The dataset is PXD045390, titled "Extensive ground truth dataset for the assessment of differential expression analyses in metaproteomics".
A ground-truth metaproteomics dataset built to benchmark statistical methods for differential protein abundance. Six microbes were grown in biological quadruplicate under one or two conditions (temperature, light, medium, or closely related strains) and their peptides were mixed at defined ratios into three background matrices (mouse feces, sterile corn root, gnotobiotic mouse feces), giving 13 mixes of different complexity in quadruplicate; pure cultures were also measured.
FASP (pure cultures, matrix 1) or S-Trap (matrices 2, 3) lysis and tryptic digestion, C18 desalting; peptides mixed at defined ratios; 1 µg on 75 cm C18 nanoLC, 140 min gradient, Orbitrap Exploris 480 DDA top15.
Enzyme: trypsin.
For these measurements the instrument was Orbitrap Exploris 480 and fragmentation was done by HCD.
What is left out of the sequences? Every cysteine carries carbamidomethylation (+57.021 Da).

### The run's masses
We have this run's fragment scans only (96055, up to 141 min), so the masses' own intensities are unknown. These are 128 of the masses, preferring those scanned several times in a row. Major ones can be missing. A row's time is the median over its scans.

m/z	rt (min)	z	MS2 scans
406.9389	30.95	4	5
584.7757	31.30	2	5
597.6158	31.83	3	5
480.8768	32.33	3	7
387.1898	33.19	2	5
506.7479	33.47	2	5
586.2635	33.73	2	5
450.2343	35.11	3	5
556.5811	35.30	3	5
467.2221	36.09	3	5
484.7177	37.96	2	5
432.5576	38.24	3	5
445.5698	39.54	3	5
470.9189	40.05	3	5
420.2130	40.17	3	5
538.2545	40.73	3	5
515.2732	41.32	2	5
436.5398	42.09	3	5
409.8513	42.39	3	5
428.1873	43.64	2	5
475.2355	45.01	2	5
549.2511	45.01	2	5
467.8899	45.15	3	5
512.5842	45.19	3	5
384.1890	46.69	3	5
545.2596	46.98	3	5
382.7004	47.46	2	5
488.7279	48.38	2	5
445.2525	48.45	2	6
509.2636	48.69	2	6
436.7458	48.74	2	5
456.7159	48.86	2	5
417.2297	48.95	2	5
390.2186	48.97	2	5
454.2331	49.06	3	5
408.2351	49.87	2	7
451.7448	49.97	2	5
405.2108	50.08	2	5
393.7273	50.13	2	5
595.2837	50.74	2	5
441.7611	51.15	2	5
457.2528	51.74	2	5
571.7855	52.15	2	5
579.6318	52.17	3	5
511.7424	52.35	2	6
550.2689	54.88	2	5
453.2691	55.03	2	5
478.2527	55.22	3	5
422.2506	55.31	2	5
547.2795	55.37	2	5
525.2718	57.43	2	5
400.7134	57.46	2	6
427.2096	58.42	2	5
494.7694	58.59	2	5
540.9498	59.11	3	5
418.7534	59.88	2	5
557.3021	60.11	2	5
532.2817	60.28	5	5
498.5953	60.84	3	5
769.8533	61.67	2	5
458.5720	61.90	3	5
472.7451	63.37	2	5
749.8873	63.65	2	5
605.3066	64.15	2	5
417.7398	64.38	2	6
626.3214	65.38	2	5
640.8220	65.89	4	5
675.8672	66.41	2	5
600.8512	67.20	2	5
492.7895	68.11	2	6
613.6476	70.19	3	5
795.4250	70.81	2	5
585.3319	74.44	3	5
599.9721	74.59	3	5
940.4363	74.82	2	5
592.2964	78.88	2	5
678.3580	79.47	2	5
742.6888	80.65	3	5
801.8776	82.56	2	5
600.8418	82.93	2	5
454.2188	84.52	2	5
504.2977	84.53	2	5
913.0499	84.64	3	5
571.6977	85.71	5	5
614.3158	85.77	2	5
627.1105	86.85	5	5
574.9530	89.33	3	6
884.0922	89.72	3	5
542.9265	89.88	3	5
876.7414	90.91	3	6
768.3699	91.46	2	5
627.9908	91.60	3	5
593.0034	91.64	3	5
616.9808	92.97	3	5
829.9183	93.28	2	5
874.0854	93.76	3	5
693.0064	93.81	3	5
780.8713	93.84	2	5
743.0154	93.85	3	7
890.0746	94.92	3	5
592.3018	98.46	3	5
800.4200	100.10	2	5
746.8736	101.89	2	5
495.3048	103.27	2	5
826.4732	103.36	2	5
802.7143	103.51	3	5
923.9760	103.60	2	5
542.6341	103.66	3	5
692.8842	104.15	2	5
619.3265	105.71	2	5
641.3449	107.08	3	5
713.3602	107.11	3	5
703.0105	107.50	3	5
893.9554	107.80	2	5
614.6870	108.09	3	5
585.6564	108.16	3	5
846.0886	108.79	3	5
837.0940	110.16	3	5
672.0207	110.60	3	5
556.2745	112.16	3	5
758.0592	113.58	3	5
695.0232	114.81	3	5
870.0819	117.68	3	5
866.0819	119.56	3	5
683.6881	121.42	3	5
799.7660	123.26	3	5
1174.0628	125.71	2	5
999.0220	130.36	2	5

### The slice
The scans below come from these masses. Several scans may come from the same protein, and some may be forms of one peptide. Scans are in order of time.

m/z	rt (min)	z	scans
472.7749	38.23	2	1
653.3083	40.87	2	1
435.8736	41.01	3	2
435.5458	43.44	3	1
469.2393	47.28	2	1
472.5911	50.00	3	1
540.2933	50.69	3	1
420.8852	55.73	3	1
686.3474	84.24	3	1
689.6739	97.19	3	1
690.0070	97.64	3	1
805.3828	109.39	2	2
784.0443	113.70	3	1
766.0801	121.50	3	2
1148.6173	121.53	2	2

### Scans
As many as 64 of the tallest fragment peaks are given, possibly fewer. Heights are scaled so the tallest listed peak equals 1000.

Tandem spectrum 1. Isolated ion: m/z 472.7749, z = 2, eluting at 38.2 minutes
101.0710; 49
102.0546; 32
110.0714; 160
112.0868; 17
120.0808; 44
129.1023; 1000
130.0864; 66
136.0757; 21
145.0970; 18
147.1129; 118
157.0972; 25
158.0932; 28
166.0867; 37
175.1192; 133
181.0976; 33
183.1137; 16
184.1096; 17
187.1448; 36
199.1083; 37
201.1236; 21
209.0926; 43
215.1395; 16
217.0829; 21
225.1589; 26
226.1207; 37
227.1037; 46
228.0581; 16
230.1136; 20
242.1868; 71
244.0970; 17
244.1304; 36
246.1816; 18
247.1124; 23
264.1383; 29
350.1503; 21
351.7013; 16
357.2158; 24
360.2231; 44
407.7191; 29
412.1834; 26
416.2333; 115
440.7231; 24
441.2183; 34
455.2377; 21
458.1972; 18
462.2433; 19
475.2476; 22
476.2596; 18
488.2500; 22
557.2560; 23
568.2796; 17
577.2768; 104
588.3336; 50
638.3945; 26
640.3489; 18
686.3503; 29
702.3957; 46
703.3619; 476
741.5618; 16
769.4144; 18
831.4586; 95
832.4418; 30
Match: LKDLDNVK
Estimated confidence: 65%
Close rivals: LKDIDNVK 35%
Leucine and isoleucine cannot be told apart here.
Protein: Ferrochelatase (hemH, Q1MBW8, Rhizobium johnstonii)
Peak annotations, taking the likeliest candidate: y1+ at 147.1129; y2+ at 246.1816; y3+ at 360.2231; y4+ at 475.2476; y5+ at 588.3336; y6+ at 703.3619; y7+ at 831.4586; y7++ at 416.2333; b2+ at 242.1868; b3+ at 357.2158; y1-H2O+ at 129.1023; y1-NH3+ at 130.0864; y7-NH3++ at 407.7191; b2-NH3+ at 225.1589

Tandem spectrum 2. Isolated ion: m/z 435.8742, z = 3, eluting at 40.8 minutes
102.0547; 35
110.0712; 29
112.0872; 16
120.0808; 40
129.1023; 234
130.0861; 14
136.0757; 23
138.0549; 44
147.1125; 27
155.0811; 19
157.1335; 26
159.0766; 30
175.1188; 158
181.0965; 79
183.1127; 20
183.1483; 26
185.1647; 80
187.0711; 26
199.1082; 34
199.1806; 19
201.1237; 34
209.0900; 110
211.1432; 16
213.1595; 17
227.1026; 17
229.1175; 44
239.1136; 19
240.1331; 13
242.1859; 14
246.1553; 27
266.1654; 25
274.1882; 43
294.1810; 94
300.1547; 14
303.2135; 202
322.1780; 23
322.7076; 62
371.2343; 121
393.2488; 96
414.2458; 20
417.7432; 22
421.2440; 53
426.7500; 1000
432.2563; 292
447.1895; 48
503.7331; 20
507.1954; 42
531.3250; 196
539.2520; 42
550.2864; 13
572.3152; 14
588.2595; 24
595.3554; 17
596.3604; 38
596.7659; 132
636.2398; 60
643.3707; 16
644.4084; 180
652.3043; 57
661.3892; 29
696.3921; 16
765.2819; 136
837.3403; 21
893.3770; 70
Match: IDALKEEGCDR
Estimated confidence: 99%
Protein: Ferrochelatase (hemH, Q1MBW8, Rhizobium johnstonii)
Peak annotations: y1+ at 175.1188; y4+ at 507.1954; y5+ at 636.2398; y6+ at 765.2819; y7+ at 893.3770; y7++ at 447.1895; y8++ at 503.7331; y9++ at 539.2520; y10++ at 596.7659; b2+ at 229.1175; b3+ at 300.1547; a2+ at 201.1237; immonium E at 102.0547; immonium R-NH3 at 112.0872

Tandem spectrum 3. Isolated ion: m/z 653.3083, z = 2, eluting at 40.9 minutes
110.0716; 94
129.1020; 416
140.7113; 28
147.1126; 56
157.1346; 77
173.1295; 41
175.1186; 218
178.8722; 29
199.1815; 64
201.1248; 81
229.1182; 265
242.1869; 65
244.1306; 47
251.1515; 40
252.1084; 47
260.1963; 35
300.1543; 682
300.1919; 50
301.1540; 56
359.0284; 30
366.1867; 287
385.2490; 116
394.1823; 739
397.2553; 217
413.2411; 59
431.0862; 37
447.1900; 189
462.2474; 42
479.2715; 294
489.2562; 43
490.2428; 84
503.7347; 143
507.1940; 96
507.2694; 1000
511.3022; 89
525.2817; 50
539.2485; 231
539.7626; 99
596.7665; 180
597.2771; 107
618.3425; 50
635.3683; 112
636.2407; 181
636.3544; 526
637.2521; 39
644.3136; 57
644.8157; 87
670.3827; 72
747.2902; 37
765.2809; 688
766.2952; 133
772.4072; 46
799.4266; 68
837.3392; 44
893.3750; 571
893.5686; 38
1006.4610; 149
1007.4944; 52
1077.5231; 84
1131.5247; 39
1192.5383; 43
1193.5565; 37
The same neutral mass as scan 2, at another charge and at about the same time. Recurring here: that scan's y4+, y5+, y6+, y7+, y7++, y8++, y9++ and y10++.
Match: IDALKEEGCDR
Estimated confidence: 99%
Protein: Ferrochelatase (hemH, Q1MBW8, Rhizobium johnstonii)
Peak annotations: y1+ at 175.1186; y4+ at 507.1940; y5+ at 636.2407; y6+ at 765.2809; y7+ at 893.3750; y7++ at 447.1900; y8+ at 1006.4610; y8++ at 503.7347; y9++ at 539.2485; y10+ at 1192.5383; y10++ at 596.7665; b2+ at 229.1182; b3+ at 300.1543; b4+ at 413.2411; b6+ at 670.3827; b7+ at 799.4266; a2+ at 201.1248; parent-H2O++ at 644.3136; int(LK) at 242.1869; parent-H2O++ isotope at 644.8157

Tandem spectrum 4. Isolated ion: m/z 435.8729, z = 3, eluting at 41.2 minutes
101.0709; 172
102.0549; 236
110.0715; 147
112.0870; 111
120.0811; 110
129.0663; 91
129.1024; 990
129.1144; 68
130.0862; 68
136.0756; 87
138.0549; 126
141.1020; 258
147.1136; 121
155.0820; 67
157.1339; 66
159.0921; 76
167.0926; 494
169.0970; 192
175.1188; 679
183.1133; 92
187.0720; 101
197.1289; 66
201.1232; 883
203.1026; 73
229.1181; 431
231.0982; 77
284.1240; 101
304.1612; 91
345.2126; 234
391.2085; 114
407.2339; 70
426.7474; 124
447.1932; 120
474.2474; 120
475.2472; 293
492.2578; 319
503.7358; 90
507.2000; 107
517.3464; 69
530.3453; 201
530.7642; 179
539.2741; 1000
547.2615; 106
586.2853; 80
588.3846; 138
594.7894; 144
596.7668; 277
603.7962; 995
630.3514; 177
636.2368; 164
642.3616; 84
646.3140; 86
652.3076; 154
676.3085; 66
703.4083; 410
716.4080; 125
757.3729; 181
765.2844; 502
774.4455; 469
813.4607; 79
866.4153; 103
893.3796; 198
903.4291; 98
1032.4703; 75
Same precursor as scan 2 and at about the same time. The peaks in common include that scan's y1+, y4+, y5+, y6+, y7+, y7++, y8++ and y10++.
Match: IDALKEEGCDR
Estimated confidence: 99%
Protein: Ferrochelatase (hemH, Q1MBW8, Rhizobium johnstonii)
Peak annotations: y1+ at 175.1188; y4+ at 507.2000; y5+ at 636.2368; y6+ at 765.2844; y7+ at 893.3796; y7++ at 447.1932; y8++ at 503.7358; y10++ at 596.7668; b2+ at 229.1181; b7-H2O++ at 391.2085; a2+ at 201.1232; immonium E at 102.0549; immonium R-NH3 at 112.0870; immonium R at 129.1144

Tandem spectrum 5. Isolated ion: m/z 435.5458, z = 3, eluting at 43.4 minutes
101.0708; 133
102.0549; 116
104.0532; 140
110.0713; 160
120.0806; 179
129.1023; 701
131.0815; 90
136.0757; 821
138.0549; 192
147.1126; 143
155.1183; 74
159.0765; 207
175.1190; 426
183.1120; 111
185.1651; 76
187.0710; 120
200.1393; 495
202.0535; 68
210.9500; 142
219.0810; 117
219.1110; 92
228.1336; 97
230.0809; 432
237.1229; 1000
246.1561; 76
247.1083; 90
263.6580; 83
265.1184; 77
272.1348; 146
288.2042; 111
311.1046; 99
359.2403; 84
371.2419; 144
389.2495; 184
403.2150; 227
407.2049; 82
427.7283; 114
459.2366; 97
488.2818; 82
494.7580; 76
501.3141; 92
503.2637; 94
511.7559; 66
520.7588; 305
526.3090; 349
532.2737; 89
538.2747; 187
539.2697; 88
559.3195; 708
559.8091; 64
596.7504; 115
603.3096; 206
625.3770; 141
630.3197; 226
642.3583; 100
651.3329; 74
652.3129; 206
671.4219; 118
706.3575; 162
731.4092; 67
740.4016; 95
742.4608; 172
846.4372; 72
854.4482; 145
Match: TYGENDVHTLR
Estimated confidence: 99%
Protein: MerR family heavy metal dependent transcriptional regulator (hmrR2, Q1M657, Rhizobium johnstonii)
Peak annotations: y1+ at 175.1190; y2+ at 288.2042; y3+ at 389.2495; y4+ at 526.3090; y4++ at 263.6580; y5+ at 625.3770; y6+ at 740.4016; y7+ at 854.4482; y7++ at 427.7283; y9++ at 520.7588; b2+ at 265.1184; y3-H2O+ at 371.2419; y9-H2O++ at 511.7559; b2-H2O+ at 247.1083; a2+ at 237.1229; immonium E at 102.0549; immonium H at 110.0713; immonium Y at 136.0757

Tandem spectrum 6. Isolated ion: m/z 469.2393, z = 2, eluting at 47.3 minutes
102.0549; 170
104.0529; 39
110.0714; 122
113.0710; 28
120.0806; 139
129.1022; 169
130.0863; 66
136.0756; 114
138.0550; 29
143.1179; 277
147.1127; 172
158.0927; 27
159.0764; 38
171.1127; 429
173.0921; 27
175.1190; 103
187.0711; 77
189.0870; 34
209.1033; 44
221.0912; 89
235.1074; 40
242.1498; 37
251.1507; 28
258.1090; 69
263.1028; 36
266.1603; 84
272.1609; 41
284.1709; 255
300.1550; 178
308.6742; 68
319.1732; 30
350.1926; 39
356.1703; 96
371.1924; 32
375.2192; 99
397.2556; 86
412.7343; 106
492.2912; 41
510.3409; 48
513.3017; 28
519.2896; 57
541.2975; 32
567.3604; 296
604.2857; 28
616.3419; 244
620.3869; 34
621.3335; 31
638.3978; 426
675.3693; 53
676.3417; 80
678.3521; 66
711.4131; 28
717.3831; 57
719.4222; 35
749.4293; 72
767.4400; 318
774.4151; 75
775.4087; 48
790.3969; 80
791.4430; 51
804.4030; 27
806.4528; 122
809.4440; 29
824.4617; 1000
Match: YGTPSIGSR
Estimated confidence: 90%
Protein: Ferrochelatase (hemH, Q1MBW8, Rhizobium johnstonii)
Peak annotations: y1+ at 175.1190; y3+ at 319.1732; y5+ at 519.2896; y6+ at 616.3419; y6++ at 308.6742; y7+ at 717.3831; y8+ at 774.4151; b2+ at 221.0912; y1-NH3+ at 158.0927; y7-H2O++ at 350.1926; immonium Y at 136.0756
Looks chimeric with: LGEAGLLHK (2+), giving y1+ at 147.1127; b2+ at 171.1127; y2+ at 284.1709; b3+ at 300.1550; b4+ at 371.1924; y3+ at 397.2556; y4+ at 510.3409; b6+ at 541.2975; y5+ at 567.3604; y6+ at 638.3978; y7+ at 767.4400; b8+ at 791.4430; y8+ at 824.4617

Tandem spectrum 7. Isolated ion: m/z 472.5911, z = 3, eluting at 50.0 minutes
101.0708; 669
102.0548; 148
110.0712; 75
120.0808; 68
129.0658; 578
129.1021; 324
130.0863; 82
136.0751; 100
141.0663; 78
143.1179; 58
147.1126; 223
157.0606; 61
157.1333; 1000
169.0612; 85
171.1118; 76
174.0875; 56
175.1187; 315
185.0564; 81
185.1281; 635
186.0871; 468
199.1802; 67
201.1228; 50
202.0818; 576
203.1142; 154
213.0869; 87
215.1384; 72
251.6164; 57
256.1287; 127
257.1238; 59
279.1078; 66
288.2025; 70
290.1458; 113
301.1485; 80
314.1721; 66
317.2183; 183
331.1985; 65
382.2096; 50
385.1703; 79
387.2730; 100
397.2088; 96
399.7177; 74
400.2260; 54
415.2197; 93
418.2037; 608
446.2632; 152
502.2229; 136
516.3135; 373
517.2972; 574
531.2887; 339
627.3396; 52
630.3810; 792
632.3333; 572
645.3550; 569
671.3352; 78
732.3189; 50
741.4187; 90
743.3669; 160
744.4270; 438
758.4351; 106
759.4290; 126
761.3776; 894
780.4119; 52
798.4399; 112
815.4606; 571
Match: QGAGLRCLATNVR
Estimated confidence: 15%
Close rivals: ALTEQVRSAGDLR 10%
The fragments do not clearly separate these candidates.
Protein: Poly(A) RNA polymerase mitochondrial-like central palm domain-containing protein (CHLRE_13g574200v5, A0A2K3CZW0, Chlamydomonas reinhardtii), if the peptide is right
Peak annotations, taking the likeliest candidate: y1+ at 175.1187; b2+ at 186.0871; b3+ at 257.1238; b7+ at 743.3669; b2-NH3+ at 169.0612; a1+ at 101.0708
Looks chimeric with: GAGQLAEGLK (2+), giving b2+ at 129.0658; y1+ at 147.1126; y3+ at 317.2183; y4+ at 446.2632; y5+ at 517.2972; y6+ at 630.3810; y8+ at 815.4606

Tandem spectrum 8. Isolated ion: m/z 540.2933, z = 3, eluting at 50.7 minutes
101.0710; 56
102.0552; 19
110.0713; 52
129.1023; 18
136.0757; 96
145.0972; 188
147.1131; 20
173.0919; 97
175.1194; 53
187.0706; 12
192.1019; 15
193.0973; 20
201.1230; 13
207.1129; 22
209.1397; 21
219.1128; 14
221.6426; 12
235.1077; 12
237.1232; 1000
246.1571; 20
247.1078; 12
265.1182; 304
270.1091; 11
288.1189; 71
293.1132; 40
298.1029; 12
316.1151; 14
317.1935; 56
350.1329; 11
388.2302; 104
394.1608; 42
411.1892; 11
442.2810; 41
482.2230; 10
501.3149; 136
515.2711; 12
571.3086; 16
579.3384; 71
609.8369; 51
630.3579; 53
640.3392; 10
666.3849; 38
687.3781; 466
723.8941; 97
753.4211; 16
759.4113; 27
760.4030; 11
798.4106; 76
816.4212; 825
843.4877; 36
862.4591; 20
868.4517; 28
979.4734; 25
Match: TADISLRPADHPAVR
Estimated confidence: 99%
Protein: Ferrochelatase (hemH, Q1MBW8, Rhizobium johnstonii)
Peak annotations: y1+ at 175.1194; y4+ at 442.2810; y4++ at 221.6426; y5+ at 579.3384; y8+ at 862.4591; y11++ at 609.8369; y12++ at 666.3849; y13++ at 723.8941; y14++ at 759.4113; b2+ at 173.0919; b3+ at 288.1189; b3-H2O+ at 270.1091; a2+ at 145.0972; immonium H at 110.0713
Looks chimeric with: TYEGELAAAR (2+), giving y2+ at 246.1571; b2+ at 265.1182; y3+ at 317.1935; y4+ at 388.2302; b3+ at 394.1608; y5+ at 501.3149; y6+ at 630.3579; y7+ at 687.3781; y8+ at 816.4212

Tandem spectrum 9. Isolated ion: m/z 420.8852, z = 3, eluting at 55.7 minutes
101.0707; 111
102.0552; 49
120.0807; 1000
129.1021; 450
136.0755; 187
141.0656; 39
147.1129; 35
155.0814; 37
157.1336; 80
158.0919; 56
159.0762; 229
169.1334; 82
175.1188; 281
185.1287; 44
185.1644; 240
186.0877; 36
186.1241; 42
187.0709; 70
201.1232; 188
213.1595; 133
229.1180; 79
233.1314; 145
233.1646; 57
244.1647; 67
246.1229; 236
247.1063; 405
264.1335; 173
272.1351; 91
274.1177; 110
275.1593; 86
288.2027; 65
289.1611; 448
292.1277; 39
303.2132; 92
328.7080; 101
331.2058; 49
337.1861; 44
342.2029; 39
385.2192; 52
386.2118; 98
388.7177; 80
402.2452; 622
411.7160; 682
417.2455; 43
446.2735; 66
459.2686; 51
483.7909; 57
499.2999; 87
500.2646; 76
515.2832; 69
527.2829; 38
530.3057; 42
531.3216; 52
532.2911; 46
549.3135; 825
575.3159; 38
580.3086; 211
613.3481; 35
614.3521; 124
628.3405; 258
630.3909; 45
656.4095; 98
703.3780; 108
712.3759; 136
Match: LWFSNLNPNR
Estimated confidence: 45%
Close rivals: TVAVVDDDASLR 20%
The fragments do not clearly separate these candidates.
Protein: Uncharacterized protein (GFL91_12440, A0A8I2GPY2, Rhizobium leguminosarum), if the peptide is right
Peak annotations, taking the likeliest candidate: y1+ at 175.1188; y2+ at 289.1611; y3+ at 386.2118; y4+ at 500.2646; y5+ at 613.3481; y1-NH3+ at 158.0919; y2-NH3+ at 272.1351; immonium F at 120.0807

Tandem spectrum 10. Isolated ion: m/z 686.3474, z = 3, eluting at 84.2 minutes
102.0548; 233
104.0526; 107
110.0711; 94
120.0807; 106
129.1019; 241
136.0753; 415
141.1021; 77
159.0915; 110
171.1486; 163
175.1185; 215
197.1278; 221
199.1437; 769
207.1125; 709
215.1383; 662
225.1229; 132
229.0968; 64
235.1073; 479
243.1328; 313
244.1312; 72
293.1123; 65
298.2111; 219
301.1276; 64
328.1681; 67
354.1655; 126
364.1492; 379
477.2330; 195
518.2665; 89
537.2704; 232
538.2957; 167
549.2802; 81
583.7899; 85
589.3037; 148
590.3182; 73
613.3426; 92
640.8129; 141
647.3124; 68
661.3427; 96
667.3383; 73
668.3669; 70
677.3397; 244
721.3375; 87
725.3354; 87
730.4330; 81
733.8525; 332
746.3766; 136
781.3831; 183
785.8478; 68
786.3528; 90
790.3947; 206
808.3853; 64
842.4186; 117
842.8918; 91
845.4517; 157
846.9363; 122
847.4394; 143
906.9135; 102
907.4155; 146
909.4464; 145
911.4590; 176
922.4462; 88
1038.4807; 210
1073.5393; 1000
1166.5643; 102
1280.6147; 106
Match: AYELIWNKEQNESYLR at M+1
Estimated confidence: 99%
Protein: Ferrochelatase (hemH, Q1MBW8, Rhizobium johnstonii)
Peak annotations: y1+ at 175.1185; y4+ at 538.2957; y5+ at 667.3383; y6+ at 781.3831; y7+ at 909.4464; y8+ at 1038.4807; y9++ at 583.7899; y10+ at 1280.6147; y10++ at 640.8129; y11++ at 733.8525; y12++ at 790.3947; y13++ at 846.9363; y14++ at 911.4590; b2+ at 235.1073; b3+ at 364.1492; b4+ at 477.2330; b5+ at 590.3182; y11-NH3++ at 725.3354; a2+ at 207.1125; immonium E at 102.0548; immonium Y at 136.0753; immonium W at 159.0915; y13++ isotope at 847.4394

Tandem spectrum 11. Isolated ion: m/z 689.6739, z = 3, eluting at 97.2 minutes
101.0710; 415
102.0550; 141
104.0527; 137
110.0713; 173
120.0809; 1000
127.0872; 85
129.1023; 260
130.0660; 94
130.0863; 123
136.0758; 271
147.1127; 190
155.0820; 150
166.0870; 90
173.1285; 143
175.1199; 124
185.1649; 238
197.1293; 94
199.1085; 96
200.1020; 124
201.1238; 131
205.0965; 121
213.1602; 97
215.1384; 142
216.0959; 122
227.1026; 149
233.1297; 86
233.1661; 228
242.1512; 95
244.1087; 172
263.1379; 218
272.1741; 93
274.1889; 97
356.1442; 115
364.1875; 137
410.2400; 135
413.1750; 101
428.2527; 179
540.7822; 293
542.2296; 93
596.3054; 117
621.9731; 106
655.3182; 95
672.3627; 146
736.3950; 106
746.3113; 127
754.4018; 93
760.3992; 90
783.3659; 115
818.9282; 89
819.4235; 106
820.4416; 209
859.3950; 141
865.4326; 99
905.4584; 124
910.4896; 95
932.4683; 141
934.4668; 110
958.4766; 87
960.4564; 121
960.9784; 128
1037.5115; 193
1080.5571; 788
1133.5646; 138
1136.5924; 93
Match: FGPEEWLQPYTDKTVEK
Estimated confidence: 99%
Protein: Ferrochelatase (hemH, Q1MBW8, Rhizobium johnstonii)
Peak annotations: y1+ at 147.1127; y7+ at 820.4416; y9+ at 1080.5571; y9++ at 540.7822; y12++ at 754.4018; y13++ at 818.9282; y16++ at 960.4564; b2+ at 205.0965; b6+ at 746.3113; b7+ at 859.3950; y1-H2O+ at 129.1023; y1-NH3+ at 130.0863; y2-NH3++ at 130.0660; y10-NH3++ at 596.3054; b4-H2O+ at 413.1750; b5-H2O+ at 542.2296; int(PEE) at 356.1442; int(PEEWLQ) at 783.3659; immonium Q at 101.0710; immonium E at 102.0550; immonium F at 120.0809; immonium Y at 136.0758; y13++ isotope at 819.4235

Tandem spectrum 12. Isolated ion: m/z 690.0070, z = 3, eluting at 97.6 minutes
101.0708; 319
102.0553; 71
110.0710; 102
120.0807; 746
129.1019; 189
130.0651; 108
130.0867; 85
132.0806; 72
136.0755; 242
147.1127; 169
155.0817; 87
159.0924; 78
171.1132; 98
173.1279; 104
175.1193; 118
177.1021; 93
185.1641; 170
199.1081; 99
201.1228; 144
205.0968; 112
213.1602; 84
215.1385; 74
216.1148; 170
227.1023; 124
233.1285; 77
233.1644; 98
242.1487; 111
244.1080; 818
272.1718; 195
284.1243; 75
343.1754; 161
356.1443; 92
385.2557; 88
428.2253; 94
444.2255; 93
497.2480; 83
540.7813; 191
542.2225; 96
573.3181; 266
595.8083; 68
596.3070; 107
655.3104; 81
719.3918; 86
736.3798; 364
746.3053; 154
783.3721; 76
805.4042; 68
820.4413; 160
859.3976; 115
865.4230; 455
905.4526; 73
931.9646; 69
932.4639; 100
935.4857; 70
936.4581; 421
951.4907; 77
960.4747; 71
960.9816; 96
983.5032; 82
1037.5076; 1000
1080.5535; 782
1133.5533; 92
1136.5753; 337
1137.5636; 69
Match: FGPEEWLQPYTDKTVEK at M+1
Estimated confidence: 99%
Protein: Ferrochelatase (hemH, Q1MBW8, Rhizobium johnstonii)
Peak annotations: y1+ at 147.1127; y6+ at 719.3918; y7+ at 820.4413; y8+ at 983.5032; y9+ at 1080.5535; y9++ at 540.7813; y15++ at 931.9646; y16++ at 960.4747; b2+ at 205.0968; b7+ at 859.3976; y1-H2O+ at 129.1019; y1-NH3+ at 130.0867; y10-H2O++ at 595.8083; b5-H2O+ at 542.2225; a2+ at 177.1021; int(GPE) at 284.1243; int(PEE) at 356.1443; int(WLQ) at 428.2253; int(PEEWL) at 655.3104; immonium Q at 101.0708; immonium E at 102.0553; immonium F at 120.0807; immonium Y at 136.0755; immonium W at 159.0924; y10-H2O++ isotope at 596.3070; y15++ isotope at 932.4639; y16++ isotope at 960.9816

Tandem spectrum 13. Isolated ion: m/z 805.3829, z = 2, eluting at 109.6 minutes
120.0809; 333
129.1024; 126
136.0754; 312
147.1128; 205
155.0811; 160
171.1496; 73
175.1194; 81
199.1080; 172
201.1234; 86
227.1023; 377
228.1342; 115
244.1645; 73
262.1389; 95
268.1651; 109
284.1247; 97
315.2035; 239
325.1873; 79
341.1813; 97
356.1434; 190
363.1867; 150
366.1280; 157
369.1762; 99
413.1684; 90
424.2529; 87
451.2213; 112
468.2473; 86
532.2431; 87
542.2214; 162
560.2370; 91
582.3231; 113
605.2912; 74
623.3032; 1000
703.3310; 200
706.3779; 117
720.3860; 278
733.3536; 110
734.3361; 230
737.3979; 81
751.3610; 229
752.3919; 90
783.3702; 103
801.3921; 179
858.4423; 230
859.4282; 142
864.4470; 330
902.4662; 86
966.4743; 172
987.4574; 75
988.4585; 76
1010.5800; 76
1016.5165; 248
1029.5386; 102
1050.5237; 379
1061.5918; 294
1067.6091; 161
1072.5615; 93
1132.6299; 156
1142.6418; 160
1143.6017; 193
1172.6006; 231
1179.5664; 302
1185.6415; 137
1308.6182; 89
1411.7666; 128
Relative to scan 11, the neutral mass is about 457.25 Da lighter. The peaks in common include scan 11's y1+. Moved by the same mass: scan 11's y7+ to 363.1867 (y3+ here), y9+ to 623.3032 (y5+ here).
Match: FGPEEWLQPYTDK
Estimated confidence: 99%
Protein: Ferrochelatase (hemH, Q1MBW8, Rhizobium johnstonii)
Peak annotations: y1+ at 147.1128; y2+ at 262.1389; y3+ at 363.1867; y5+ at 623.3032; y6+ at 751.3610; y7+ at 864.4470; y8+ at 1050.5237; y9+ at 1179.5664; y10+ at 1308.6182; y11++ at 703.3310; b5+ at 560.2370; b8+ at 987.4574; y1-H2O+ at 129.1024; y5-H2O+ at 605.2912; y6-H2O+ at 733.3536; y6-NH3+ at 734.3361; b5-H2O+ at 542.2214; a5+ at 532.2431; int(GP) at 155.0811; int(PE-CO) at 199.1080; int(PE) at 227.1023; int(GPE) at 284.1247; int(PEE) at 356.1434; int(GPEE) at 413.1684; int(PEEWLQ) at 783.3702; immonium F at 120.0809; immonium Y at 136.0754; b8+ isotope at 988.4585
Looks chimeric with: AVPGIGVSAPDFNLPR (2+), giving y1+ at 175.1194; b3+ at 268.1651; b4+ at 325.1873; y7+ at 858.4423; y9+ at 1016.5165; y11+ at 1172.6006

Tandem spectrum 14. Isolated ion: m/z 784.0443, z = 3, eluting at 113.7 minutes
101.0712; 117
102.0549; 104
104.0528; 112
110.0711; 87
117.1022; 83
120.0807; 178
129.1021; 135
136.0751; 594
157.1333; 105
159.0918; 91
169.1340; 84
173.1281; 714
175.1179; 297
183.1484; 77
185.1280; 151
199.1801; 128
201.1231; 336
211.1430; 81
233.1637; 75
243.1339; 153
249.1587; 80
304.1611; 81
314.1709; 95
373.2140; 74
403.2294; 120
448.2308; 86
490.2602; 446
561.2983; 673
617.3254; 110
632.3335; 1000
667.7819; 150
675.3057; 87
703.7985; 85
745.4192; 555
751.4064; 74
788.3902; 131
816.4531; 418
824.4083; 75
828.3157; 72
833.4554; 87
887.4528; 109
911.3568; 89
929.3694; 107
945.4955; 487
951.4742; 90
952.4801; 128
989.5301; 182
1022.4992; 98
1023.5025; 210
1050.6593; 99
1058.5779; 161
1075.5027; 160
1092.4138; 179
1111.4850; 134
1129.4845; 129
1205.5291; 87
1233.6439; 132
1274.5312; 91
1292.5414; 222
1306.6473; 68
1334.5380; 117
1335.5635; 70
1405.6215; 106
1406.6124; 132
Match: TVPAYHDDETYIEALAASVER
Estimated confidence: 99%
Protein: Ferrochelatase (hemH, Q1MBW8, Rhizobium johnstonii)
Peak annotations: y1+ at 175.1179; y2+ at 304.1611; y3+ at 403.2294; y4+ at 490.2602; y5+ at 561.2983; y6+ at 632.3335; y7+ at 745.4192; y7++ at 373.2140; y8+ at 816.4531; y9+ at 945.4955; y10+ at 1058.5779; y19++ at 1075.5027; b2+ at 201.1231; b10+ at 1129.4845; b11+ at 1292.5414; b12+ at 1405.6215; b11-H2O+ at 1274.5312; a2+ at 173.1281; int(AL-CO) at 157.1333; int(AL) at 185.1280; int(IE) at 243.1339; int(IEA) at 314.1709; immonium E at 102.0549; immonium H at 110.0711; immonium Y at 136.0751

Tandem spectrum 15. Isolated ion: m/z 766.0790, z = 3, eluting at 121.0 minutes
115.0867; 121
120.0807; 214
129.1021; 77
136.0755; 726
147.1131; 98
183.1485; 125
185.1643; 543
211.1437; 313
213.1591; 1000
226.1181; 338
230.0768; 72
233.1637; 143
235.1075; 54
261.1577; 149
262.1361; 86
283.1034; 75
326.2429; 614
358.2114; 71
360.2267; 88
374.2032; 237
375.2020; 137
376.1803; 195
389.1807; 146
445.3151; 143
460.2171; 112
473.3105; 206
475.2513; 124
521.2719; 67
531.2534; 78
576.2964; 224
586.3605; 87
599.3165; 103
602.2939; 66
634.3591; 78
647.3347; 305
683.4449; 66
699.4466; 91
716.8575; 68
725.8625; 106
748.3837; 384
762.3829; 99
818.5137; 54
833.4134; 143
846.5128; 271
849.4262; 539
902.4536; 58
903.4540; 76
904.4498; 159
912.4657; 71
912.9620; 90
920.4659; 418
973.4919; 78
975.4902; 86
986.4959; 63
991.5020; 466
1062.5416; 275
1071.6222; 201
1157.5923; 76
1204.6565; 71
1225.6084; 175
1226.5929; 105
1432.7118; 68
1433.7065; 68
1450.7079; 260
Match: IVLFPLYPQYAAATTATVNDK
Estimated confidence: 99%
Protein: Ferrochelatase (hemH, Q1MBW8, Rhizobium johnstonii)
Peak annotations: y1+ at 147.1131; y2+ at 262.1361; y3+ at 376.1803; y4+ at 475.2513; y5+ at 576.2964; y6+ at 647.3347; y7+ at 748.3837; y8+ at 849.4262; y9+ at 920.4659; y10+ at 991.5020; y11+ at 1062.5416; y12+ at 1225.6084; y14+ at 1450.7079; y14++ at 725.8625; y17++ at 912.4657; b2+ at 213.1591; b3+ at 326.2429; b4+ at 473.3105; b6+ at 683.4449; b7+ at 846.5128; b9+ at 1071.6222; y1-H2O+ at 129.1021; y9-H2O+ at 902.4536; y9-NH3+ at 903.4540; y10-H2O+ at 973.4919; y14-H2O+ at 1432.7118; y14-NH3+ at 1433.7065; y14-H2O++ at 716.8575; a2+ at 185.1643; a4+ at 445.3151; a7+ at 818.5137; int(PL-CO) at 183.1485; int(PL) at 211.1437; int(PQ) at 226.1181; int(ND) at 230.0768; int(LF-CO) at 233.1637; int(YA) at 235.1075; int(LF) at 261.1577; int(LFP) at 358.2114; int(VLF) at 360.2267; int(PLY) at 374.2032; int(YPQ) at 389.1807; int(PQYA) at 460.2171; int(FPLY) at 521.2719; int(PQYAA) at 531.2534; int(PLYPQ) at 599.3165; int(PQYAAA) at 602.2939; int(PLYPQY) at 762.3829; immonium F at 120.0807; immonium Y at 136.0755; y17++ isotope at 912.9620

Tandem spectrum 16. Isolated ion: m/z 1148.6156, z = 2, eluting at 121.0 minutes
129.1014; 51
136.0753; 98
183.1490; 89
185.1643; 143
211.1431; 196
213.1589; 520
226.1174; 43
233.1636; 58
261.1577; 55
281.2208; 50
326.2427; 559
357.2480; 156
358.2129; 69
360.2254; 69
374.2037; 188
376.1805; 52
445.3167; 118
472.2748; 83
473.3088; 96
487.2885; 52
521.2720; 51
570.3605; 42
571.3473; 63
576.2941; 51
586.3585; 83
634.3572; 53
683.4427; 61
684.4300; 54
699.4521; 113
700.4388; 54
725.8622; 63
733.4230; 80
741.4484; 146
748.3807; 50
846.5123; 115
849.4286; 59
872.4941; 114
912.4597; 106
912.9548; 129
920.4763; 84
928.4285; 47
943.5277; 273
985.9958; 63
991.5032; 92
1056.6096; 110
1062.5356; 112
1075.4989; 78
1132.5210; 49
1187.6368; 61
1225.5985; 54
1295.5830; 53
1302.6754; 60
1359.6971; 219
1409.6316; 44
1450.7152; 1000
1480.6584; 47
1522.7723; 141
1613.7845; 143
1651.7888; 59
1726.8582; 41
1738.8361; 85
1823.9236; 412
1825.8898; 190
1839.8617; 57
The same neutral mass as scan 15, in a different charge state and at about the same time. Recurring here: that scan's y8+, y9+, y10+, y11+, y12+, y14+, y14++ and y17++.
Match: IVLFPLYPQYAAATTATVNDK
Estimated confidence: 99%
Protein: Ferrochelatase (hemH, Q1MBW8, Rhizobium johnstonii)
Peak annotations: y3+ at 376.1805; y5+ at 576.2941; y7+ at 748.3807; y8+ at 849.4286; y9+ at 920.4763; y10+ at 991.5032; y11+ at 1062.5356; y12+ at 1225.5985; y14+ at 1450.7152; y14++ at 725.8622; y15+ at 1613.7845; y16+ at 1726.8582; y17+ at 1823.9236; y17++ at 912.4597; y18++ at 985.9958; b2+ at 213.1589; b3+ at 326.2427; b4+ at 473.3088; b5+ at 570.3605; b6+ at 683.4427; b7+ at 846.5123; y1-H2O+ at 129.1014; a2+ at 185.1643; a4+ at 445.3167; int(PL-CO) at 183.1490; int(PL) at 211.1431; int(PQ) at 226.1174; int(LF-CO) at 233.1636; int(LF) at 261.1577; int(LFP) at 358.2129; int(VLF) at 360.2254; int(PLY) at 374.2037; int(FPLY) at 521.2720; immonium Y at 136.0753; y17++ isotope at 912.9548

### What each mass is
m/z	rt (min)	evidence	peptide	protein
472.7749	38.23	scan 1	LKDLDNVK (I or L uncertain)	hemH
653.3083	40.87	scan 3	IDALKEEGCDR	hemH
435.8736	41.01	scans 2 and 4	IDALKEEGCDR	hemH
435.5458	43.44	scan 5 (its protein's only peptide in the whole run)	TYGENDVHTLR	hmrR2 (rests on one peptide)
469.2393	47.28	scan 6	YGTPSIGSR	hemH
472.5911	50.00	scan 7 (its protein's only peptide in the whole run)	QGAGLRCLATNVR (only a guess)	Poly(A) RNA polymerase mitochondrial-like central palm domain-containing protein (A0A2K3CZW0), if the peptide is right (rests on one peptide)
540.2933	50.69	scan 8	TADISLRPADHPAVR	hemH
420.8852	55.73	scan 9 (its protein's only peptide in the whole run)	LWFSNLNPNR (only a guess)	Uncharacterized protein (A0A8I2GPY2), if the peptide is right (rests on one peptide)
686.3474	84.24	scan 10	AYELIWNKEQNESYLR at M+1	hemH
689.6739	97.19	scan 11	FGPEEWLQPYTDKTVEK	hemH
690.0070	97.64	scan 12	FGPEEWLQPYTDKTVEK at M+1	hemH
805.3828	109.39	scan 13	FGPEEWLQPYTDK	hemH
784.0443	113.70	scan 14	TVPAYHDDETYIEALAASVER	hemH
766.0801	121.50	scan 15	IVLFPLYPQYAAATTATVNDK	hemH
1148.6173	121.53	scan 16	IVLFPLYPQYAAATTATVNDK	hemH

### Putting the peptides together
- Scans 1, 2, 3, 4, 6, 8, 10, 11, 12, 13, 14, 15 and 16: 9 peptides of Ferrochelatase (hemH, Q1MBW8, Rhizobium johnstonii). These scans cover residues 2-16, 78-93, 107-114, 121-161, 177-197 and 257-273 of its 344 residues.